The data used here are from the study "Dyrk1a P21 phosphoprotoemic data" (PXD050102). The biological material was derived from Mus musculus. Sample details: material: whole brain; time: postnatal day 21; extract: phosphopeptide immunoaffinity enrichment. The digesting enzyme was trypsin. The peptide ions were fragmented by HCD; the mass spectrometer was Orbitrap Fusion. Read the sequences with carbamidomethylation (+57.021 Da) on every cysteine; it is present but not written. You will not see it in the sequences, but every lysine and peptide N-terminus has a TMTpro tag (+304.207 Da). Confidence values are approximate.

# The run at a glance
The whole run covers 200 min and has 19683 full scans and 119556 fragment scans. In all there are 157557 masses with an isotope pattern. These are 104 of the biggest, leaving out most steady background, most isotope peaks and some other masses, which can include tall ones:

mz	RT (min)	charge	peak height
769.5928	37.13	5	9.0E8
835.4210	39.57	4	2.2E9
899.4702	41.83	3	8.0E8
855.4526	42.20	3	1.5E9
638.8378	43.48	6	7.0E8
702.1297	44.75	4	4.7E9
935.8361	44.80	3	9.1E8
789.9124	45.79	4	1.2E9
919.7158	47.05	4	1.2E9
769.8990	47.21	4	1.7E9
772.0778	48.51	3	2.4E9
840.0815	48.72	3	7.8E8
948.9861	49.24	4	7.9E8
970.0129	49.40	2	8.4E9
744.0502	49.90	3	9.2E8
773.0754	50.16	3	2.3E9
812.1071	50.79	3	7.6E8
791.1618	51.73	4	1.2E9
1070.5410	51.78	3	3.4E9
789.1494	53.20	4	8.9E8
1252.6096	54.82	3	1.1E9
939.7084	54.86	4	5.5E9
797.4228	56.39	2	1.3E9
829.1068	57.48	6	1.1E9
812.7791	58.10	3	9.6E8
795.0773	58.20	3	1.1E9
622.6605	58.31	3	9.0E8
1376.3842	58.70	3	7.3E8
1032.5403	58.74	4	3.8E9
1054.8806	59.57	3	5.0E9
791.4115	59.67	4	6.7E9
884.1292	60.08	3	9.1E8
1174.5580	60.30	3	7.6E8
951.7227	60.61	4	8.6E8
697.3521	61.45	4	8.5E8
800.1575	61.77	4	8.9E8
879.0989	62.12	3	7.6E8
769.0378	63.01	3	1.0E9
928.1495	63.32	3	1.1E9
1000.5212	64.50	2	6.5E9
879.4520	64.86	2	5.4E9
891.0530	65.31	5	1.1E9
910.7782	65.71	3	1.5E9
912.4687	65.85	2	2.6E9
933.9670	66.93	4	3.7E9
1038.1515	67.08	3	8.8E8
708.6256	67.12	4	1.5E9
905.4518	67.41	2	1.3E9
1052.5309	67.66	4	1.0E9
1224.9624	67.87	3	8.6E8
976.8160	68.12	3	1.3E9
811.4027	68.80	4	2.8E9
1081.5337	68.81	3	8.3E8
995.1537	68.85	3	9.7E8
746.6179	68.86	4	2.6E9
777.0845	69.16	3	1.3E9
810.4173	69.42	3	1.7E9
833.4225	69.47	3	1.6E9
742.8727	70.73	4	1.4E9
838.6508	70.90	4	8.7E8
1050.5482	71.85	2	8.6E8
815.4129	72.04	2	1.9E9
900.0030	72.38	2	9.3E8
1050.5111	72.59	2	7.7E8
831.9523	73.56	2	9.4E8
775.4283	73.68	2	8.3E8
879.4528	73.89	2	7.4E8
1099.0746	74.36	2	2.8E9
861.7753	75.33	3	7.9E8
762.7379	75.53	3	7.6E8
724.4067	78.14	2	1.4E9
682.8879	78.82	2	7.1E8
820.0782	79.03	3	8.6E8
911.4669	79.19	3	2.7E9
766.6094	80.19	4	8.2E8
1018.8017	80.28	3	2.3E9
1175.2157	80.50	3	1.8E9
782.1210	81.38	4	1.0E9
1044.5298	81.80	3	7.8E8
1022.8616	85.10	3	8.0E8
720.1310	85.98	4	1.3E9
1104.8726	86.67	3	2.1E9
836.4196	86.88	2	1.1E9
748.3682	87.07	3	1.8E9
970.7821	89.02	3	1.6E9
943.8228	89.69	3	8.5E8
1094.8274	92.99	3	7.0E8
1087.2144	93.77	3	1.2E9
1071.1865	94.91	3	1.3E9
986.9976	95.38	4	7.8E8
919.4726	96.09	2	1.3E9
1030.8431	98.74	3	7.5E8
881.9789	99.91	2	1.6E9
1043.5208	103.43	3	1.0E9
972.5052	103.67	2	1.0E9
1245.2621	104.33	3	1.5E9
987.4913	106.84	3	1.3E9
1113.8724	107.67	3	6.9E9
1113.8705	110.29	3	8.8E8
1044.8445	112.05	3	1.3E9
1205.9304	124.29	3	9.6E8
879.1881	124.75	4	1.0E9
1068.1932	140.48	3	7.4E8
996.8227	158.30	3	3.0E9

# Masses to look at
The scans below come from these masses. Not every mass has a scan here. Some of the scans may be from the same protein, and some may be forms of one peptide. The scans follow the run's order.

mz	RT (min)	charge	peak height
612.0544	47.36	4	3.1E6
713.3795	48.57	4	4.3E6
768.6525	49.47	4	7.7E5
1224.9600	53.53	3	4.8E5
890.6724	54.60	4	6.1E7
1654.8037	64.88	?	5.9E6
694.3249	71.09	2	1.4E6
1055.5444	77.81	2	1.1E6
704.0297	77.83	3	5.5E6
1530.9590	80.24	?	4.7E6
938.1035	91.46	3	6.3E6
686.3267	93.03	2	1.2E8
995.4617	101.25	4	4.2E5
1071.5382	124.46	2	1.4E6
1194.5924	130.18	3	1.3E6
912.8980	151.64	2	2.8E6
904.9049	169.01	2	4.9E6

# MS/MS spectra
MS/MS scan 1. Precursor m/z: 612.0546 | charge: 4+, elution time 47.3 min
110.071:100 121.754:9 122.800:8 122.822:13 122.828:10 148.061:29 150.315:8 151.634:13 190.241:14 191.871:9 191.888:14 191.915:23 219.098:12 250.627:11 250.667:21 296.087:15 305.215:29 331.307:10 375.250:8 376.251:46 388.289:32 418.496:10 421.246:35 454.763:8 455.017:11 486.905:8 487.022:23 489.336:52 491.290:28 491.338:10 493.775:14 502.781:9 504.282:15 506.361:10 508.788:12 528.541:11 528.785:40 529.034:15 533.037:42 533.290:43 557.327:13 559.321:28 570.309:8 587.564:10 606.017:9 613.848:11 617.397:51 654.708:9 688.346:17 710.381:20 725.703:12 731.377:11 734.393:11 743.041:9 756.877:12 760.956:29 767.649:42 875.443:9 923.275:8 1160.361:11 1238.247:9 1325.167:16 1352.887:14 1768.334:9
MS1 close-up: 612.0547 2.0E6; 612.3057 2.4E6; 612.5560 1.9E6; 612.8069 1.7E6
Match: ALQHSYLHKEES[+79.9663]DAE
Reliability: moderate, 75%
Next best: ALQHSY[+79.9663]LHKEESDAE - very weak, 15%; ALQHS[+79.9663]YLHKEESDAE - very weak, 10%
The fragments leave the site open.
From: Cyclin-dependent kinase 4 (Cdk4, P30285)
Marked peaks (best match): 110.071 H immonium, 148.061 y1, 219.098 y2, 305.215 intact tag, 376.251 b1, 421.246 b5++, 489.336 b2, 493.775 b6-H2O++, 502.781 b6++, 559.321 b7++, 587.564 parent-H3PO4++++, 606.017 b10+++, 617.397 b3, 743.041 b13+++

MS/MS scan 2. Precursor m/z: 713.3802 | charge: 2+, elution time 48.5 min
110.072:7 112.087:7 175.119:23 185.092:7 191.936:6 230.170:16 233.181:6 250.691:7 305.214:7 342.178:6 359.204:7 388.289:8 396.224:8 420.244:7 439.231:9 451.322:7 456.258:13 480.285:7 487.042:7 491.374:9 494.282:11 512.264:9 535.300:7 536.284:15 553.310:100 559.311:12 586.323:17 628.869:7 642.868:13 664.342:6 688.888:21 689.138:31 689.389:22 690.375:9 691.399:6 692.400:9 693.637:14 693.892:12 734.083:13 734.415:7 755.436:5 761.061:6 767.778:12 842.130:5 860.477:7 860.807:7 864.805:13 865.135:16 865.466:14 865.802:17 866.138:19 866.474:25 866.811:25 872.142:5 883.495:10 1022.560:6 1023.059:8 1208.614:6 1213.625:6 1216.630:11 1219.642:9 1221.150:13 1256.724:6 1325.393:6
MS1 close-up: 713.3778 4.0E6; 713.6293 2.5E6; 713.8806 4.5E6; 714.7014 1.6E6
Match: not identified

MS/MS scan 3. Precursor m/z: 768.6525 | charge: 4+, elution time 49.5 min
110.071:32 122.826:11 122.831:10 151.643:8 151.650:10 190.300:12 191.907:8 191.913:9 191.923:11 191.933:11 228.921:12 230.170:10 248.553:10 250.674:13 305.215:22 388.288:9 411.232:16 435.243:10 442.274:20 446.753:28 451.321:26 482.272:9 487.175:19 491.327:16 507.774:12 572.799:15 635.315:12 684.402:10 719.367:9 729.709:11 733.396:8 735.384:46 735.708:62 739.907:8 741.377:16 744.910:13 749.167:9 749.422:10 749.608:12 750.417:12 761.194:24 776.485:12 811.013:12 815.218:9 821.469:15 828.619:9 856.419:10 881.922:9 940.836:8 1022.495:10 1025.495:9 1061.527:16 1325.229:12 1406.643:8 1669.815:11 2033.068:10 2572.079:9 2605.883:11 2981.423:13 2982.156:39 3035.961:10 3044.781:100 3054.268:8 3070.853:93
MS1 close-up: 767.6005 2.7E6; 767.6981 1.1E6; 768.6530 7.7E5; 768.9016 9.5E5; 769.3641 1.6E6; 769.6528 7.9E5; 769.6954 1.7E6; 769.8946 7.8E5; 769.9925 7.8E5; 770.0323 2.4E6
Match: HLEHAASTSDDLS[+79.9663]DKPEVK
Reliability: very weak, 25%
Next best: HLEHAASTS[+79.9663]DDLSDKPEVK - very weak, 25%; HLEHAAS[+79.9663]TSDDLSDKPEVK - very weak, 25%; HLEHAAST[+79.9663]SDDLSDKPEVK - very weak, 15%
The fragments leave the site open.
From: Lysine-specific demethylase 3A (Kdm3a, Q6PCM1)
Marked peaks (best match): 110.071 H immonium, 305.215 intact tag, 411.232 b4++, 442.274 b1, 446.753 b5++, 451.321 y1, 482.272 b6++, 684.402 b3, 776.485 y4, 821.469 b4

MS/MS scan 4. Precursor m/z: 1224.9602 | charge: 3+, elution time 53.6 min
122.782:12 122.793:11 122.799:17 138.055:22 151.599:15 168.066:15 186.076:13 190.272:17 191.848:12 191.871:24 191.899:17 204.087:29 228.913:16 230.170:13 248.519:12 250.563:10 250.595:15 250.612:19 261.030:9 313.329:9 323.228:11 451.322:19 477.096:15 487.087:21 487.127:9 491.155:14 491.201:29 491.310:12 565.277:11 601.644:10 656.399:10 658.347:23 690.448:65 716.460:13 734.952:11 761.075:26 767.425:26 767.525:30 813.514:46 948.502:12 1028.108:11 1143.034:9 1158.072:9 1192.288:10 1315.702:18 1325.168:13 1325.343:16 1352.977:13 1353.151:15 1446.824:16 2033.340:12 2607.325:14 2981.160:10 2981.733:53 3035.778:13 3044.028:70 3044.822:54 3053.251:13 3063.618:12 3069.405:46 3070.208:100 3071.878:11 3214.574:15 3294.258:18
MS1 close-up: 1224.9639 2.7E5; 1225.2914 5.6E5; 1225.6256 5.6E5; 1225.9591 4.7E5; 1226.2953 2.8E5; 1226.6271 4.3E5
Match: unknown

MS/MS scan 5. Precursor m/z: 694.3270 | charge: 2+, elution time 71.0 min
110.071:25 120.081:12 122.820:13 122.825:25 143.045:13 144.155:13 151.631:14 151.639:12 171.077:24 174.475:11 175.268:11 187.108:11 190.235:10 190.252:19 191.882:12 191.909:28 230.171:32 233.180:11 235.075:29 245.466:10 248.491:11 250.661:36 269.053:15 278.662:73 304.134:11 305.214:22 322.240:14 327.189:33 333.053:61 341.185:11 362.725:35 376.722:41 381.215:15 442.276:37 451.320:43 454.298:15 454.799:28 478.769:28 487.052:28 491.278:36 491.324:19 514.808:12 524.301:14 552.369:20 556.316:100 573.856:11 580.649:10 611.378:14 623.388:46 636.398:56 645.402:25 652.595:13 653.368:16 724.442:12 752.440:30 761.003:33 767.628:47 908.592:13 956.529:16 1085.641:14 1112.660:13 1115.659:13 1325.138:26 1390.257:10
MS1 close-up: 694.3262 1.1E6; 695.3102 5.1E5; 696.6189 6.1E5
Match: HNPVFGVM[+15.9949]S[+79.9663]
Reliability: very strong, 99%
From: Actin-related protein 3 (Actr3, Q99JY9) (or a close relative)
Marked peaks: 110.071 H immonium, 120.081 F immonium, 235.075 y2-H3PO4, 269.053 y2-CH4SO, 304.134 GVM[+15.9949] internal, 305.214 intact tag, 333.053 y2, 376.722 b4++, 442.276 b1, 478.769 b6++, 556.316 b2, 653.368 b3, 724.442 a4, 752.440 b4, 956.529 b6

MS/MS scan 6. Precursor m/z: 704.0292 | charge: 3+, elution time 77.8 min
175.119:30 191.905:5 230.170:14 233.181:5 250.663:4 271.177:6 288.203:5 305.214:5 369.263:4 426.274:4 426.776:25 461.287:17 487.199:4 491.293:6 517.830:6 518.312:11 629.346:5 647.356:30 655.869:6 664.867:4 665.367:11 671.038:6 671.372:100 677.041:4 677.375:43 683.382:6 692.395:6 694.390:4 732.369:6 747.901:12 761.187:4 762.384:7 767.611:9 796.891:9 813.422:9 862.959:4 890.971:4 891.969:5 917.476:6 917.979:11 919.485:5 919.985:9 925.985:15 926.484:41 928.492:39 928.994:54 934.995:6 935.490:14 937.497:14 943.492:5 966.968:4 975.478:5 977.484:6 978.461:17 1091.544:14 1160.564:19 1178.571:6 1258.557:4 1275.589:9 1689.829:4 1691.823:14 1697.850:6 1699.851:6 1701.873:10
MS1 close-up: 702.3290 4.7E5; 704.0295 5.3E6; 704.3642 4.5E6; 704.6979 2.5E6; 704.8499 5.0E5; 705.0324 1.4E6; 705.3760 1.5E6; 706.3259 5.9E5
Match: KDS[+79.9663]ISEDEMVLR
Reliability: very strong, 99%
From: WD and tetratricopeptide repeats protein 1 (Wdtc1, Q80ZK9)
Marked peaks: 175.119 y1, 271.177 y2-NH3, 288.203 y2, 305.214 intact tag, 369.263 b1++, 426.776 b2++, 461.287 b3-H3PO4++, 517.830 b4-H3PO4++, 518.312 y4, 629.346 y5-H2O, 647.356 y5, 671.372 parent-H3PO4+++, 683.382 b7-H3PO4++, 732.369 b7++, 747.901 b8-H3PO4++, 762.384 y6, 796.891 b8++, 813.422 b9-H3PO4++, 862.959 b10-H3PO4++, 978.461 y8, 1091.544 y9, 1160.564 y10-H3PO4, 1275.589 y11-H3PO4

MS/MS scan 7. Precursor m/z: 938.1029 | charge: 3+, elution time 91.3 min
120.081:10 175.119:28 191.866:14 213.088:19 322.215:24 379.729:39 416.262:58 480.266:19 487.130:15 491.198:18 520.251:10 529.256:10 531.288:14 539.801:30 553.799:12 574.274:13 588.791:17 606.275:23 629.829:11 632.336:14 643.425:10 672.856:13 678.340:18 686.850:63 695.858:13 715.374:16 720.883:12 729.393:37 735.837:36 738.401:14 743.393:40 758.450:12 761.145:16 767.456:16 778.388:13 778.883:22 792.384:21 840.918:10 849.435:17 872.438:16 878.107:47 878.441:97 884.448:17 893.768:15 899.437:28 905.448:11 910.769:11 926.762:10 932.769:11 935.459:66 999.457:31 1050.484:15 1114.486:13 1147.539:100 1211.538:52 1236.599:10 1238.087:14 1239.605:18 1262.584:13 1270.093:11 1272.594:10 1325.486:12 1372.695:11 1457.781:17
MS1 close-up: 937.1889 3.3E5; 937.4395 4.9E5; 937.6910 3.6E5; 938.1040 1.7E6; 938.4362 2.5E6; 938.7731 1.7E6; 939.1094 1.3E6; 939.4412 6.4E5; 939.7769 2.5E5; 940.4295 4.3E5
Match: RVSVCAETFNPDEEEEDNDPR
Reliability: very weak, 35%
Next best: PSSCSHAM[+15.9949]YNIMKCCWR - very weak, 15%; another sequence or form - weak, 50%
Another sequence also explains some of the peaks.
From: cAMP-dependent protein kinase type II-alpha regulatory subunit (Prkar2a, P12367), if the peptide is right
Marked peaks (best match): 120.081 F immonium, 175.119 y1, 480.266 b6-H2O++, 553.799 b7++, 840.918 b12++, 905.448 b13++

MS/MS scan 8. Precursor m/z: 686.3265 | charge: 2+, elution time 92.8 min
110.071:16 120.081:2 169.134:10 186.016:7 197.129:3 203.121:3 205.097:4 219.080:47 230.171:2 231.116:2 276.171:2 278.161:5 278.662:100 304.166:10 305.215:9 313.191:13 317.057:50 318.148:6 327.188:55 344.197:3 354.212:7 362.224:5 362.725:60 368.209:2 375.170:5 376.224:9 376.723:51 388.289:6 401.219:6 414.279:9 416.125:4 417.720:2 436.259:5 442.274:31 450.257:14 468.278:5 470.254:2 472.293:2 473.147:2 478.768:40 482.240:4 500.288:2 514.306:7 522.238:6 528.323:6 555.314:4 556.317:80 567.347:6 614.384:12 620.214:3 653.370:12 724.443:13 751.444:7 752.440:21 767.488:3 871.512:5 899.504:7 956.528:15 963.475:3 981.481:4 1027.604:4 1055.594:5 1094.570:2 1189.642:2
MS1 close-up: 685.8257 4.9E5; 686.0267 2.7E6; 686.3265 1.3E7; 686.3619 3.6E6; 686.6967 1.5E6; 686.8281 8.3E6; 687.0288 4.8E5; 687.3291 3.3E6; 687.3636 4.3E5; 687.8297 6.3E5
Against scan 5, the neutral mass is about 16.00 Da lighter. Shared peaks include that scan's b1, b2, b3, b4, b4++, b6 and b6++. Moved by the same mass: that scan's y2 to 317.057.
Match: HNPVFGVMS[+79.9663]
Reliability: very strong, 99%
From: Actin-related protein 3 (Actr3, Q99JY9) (or a close relative)
Marked peaks: 110.071 H immonium, 120.081 F immonium, 169.134 PV-CO internal, 186.016 y1, 197.129 PV internal, 203.121 VM-CO internal, 205.097 FG internal, 219.080 y2-H3PO4, 231.116 VM internal, 304.166 VFG internal, 305.215 intact tag, 317.057 y2, 318.148 y3-H3PO4, 344.197 PVF internal, 368.209 b4-NH3++, 375.170 y4-H3PO4, 376.723 b4++, 401.219 PVFG internal, 414.279 a1, 416.125 y3, 442.274 b1, 450.257 b5++, 470.254 b6-NH3++, 473.147 y4, 478.768 b6++, 500.288 PVFGV internal, 522.238 y5-H3PO4, 528.323 a2, 556.317 b2, 620.214 y5, 653.370 b3, 724.443 a4, 752.440 b4, 871.512 a5, 899.504 b5, 956.528 b6, 1027.604 a7, 1055.594 b7

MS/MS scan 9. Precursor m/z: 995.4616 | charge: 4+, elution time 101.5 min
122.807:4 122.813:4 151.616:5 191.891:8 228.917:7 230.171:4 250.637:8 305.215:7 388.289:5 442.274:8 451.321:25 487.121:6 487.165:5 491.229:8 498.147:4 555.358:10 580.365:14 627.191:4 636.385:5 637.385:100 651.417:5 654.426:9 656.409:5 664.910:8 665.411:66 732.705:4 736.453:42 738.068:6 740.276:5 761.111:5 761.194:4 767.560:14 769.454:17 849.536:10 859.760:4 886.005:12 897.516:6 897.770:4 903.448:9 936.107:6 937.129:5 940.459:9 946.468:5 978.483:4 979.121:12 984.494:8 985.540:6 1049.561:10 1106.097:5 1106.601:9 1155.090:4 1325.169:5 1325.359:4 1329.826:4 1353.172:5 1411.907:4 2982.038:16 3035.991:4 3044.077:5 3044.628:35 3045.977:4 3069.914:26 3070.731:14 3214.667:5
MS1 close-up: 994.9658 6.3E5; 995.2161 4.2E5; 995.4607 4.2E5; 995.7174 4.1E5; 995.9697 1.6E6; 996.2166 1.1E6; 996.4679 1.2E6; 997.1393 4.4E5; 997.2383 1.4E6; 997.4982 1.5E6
Match: unknown

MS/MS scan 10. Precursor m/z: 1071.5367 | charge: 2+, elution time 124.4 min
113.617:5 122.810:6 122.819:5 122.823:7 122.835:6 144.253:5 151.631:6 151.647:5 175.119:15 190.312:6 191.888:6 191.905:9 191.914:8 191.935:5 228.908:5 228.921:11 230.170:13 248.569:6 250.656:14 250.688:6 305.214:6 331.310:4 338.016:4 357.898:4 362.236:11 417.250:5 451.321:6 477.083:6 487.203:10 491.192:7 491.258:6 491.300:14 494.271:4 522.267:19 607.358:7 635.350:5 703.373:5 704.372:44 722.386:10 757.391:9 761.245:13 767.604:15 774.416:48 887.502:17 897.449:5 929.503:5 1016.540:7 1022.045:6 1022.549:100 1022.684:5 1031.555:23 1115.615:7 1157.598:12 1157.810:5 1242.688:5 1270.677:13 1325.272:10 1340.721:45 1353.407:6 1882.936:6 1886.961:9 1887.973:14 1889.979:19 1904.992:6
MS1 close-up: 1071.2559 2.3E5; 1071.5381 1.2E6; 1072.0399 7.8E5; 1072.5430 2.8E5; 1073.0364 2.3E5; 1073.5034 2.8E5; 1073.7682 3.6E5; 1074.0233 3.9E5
Match: GCIS[+79.9663]PQVELPPYLER
Reliability: very strong, 99%
From: WD and tetratricopeptide repeats protein 1 (Wdtc1, Q80ZK9)
Marked peaks: 175.119 y1, 305.214 intact tag, 362.236 b1, 417.250 y3, 494.271 a2, 522.267 b2, 607.358 a3, 635.350 b3, 704.372 b4-H3PO4, 757.391 y6-NH3, 774.416 y6, 887.502 y7, 1016.540 y8, 1022.549 parent-H3PO4++, 1115.615 y9, 1157.598 b8-H3PO4, 1270.677 b9-H3PO4, 1340.721 y11

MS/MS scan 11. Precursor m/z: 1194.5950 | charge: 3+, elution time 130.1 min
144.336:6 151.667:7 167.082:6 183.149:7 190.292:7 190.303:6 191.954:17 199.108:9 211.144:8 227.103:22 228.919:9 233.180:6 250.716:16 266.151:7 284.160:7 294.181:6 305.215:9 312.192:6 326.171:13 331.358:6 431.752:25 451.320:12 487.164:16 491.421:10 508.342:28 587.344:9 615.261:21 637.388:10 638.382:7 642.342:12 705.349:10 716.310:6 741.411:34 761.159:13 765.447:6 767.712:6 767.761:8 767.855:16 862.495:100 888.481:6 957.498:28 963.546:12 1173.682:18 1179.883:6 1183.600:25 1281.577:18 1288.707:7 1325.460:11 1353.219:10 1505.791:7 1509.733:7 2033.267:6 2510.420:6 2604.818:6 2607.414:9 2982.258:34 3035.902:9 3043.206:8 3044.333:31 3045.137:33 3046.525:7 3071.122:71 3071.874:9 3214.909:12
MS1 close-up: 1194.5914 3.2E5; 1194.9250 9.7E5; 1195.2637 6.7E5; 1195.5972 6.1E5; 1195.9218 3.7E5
Match: SSYVFS[+79.9663]PEPEVSTPSVSEDPLTPQEGK
Reliability: very strong, 99%
From: Zinc finger protein 827 (Znf827, Q505G8)
Marked peaks: 266.151 PSV-H2O internal, 284.160 PSV internal, 294.181 PLT-H2O internal, 305.215 intact tag, 312.192 PLT internal, 326.171 PEV internal, 431.752 y5++, 451.320 y1, 508.342 y2, 587.344 y8++, 615.261 PSVSED internal, 637.388 y3, 642.342 b3, 741.411 b4, 765.447 y4, 862.495 y5, 888.481 b5, 957.498 b6-H3PO4, 963.546 y6, 1173.682 y8, 1183.600 b8-H3PO4, 1281.577 b8, 1288.707 y9

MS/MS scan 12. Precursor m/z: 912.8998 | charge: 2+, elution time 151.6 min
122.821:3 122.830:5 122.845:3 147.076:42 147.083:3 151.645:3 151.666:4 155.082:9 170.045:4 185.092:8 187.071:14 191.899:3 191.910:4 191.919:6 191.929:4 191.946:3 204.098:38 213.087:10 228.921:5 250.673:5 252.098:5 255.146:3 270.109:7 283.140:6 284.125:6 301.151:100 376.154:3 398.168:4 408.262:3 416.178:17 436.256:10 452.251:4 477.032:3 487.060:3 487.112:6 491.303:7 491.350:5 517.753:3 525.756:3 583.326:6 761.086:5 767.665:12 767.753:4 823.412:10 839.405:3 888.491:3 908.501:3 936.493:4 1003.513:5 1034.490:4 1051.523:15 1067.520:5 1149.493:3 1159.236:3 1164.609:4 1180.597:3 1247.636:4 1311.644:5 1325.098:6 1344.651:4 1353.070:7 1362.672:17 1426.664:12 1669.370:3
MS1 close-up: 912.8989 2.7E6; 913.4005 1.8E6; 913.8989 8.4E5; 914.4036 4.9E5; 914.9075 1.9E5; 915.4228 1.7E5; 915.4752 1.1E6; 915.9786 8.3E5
Match: MFGS[+79.9663]NLDLM[+15.9949]DPGQ
Reliability: very strong, 99%
From: cAMP-dependent protein kinase type II-alpha regulatory subunit (Prkar2a, P12367)
Marked peaks: 147.076 y1, 155.082 PG internal, 185.092 DP-CO internal, 187.071 y2-NH3, 204.098 y2, 213.087 DP internal, 270.109 DPG internal, 283.140 y3-H2O, 284.125 y3-NH3, 301.151 y3, 376.154 DLM[+15.9949] internal, 398.168 y4-H2O, 408.262 a1, 416.178 y4, 436.256 b1, 583.326 b2, 823.412 b5-H3PO4, 936.493 b6-H3PO4, 1051.523 b7-H3PO4, 1149.493 b7, 1164.609 b8-H3PO4, 1311.644 b9-H3PO4, 1426.664 b10-H3PO4

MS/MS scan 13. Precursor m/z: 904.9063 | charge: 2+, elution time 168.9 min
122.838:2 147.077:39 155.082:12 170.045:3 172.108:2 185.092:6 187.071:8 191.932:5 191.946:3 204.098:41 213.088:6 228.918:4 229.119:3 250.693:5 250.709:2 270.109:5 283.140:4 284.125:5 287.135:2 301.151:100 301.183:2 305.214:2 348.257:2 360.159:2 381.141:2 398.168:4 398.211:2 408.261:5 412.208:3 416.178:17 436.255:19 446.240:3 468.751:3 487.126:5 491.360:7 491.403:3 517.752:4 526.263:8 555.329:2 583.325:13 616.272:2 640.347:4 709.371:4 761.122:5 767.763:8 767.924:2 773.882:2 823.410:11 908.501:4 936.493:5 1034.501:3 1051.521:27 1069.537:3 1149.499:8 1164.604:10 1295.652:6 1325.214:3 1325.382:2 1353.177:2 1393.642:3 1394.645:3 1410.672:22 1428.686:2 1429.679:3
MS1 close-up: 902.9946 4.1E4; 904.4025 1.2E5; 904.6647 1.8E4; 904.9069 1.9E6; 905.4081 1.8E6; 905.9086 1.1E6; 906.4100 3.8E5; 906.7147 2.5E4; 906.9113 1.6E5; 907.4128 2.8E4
Against scan 12, the neutral mass is about 15.99 Da lighter. Recurring here: that scan's b1, b2, b7, y1, y2, y3 and y4.
Match: MFGS[+79.9663]NLDLMDPGQ
Reliability: very strong, 99%
From: cAMP-dependent protein kinase type II-alpha regulatory subunit (Prkar2a, P12367)
Marked peaks: 147.077 y1, 155.082 PG internal, 185.092 DP-CO internal, 187.071 y2-NH3, 204.098 y2, 213.088 DP internal, 229.119 LD internal, 270.109 DPG internal, 283.140 y3-H2O, 284.125 y3-NH3, 301.151 y3, 305.214 intact tag, 360.159 DLM internal, 398.168 y4-H2O, 408.261 a1, 416.178 y4, 436.255 b1, 555.329 a2, 583.325 b2, 640.347 b3, 709.371 b4-H3PO4, 823.410 b5-H3PO4, 936.493 b6-H3PO4, 1051.521 b7-H3PO4, 1149.499 b7, 1164.604 b8-H3PO4, 1295.652 b9-H3PO4, 1410.672 b10-H3PO4

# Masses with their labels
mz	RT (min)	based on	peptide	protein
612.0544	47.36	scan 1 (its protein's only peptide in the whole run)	ALQHSYLHKEES[+79.9663]DAE (site uncertain)	Cdk4 (rests on one peptide)
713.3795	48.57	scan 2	unassigned	-
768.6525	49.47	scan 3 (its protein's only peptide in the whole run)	HLEHAASTSDDLS[+79.9663]DKPEVK (site uncertain)	Kdm3a (rests on one peptide)
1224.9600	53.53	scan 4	unassigned	-
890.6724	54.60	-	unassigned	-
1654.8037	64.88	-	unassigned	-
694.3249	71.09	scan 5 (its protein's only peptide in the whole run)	HNPVFGVM[+15.9949]S[+79.9663]	Actr3 (or a close relative) (rests on one peptide)
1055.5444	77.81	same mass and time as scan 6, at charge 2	KDS[+79.9663]ISEDEMVLR	Wdtc1
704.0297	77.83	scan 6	KDS[+79.9663]ISEDEMVLR	Wdtc1
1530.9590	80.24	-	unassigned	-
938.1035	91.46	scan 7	RVSVCAETFNPDEEEEDNDPR (only a guess)	Prkar2a, if the peptide is right
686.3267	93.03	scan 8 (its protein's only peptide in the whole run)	HNPVFGVMS[+79.9663]	Actr3 (or a close relative) (rests on one peptide)
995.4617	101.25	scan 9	unassigned	-
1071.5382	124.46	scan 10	GCIS[+79.9663]PQVELPPYLER	Wdtc1
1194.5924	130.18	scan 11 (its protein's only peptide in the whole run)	SSYVFS[+79.9663]PEPEVSTPSVSEDPLTPQEGK	Znf827 (rests on one peptide)
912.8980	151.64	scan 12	MFGS[+79.9663]NLDLM[+15.9949]DPGQ	Prkar2a
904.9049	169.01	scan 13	MFGS[+79.9663]NLDLMDPGQ	Prkar2a

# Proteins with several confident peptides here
- Scans 6 and 10: 2 peptides of WD and tetratricopeptide repeats protein 1 (Wdtc1, Q80ZK9). These scans cover residues 349-363 and 509-520 of its 677 residues.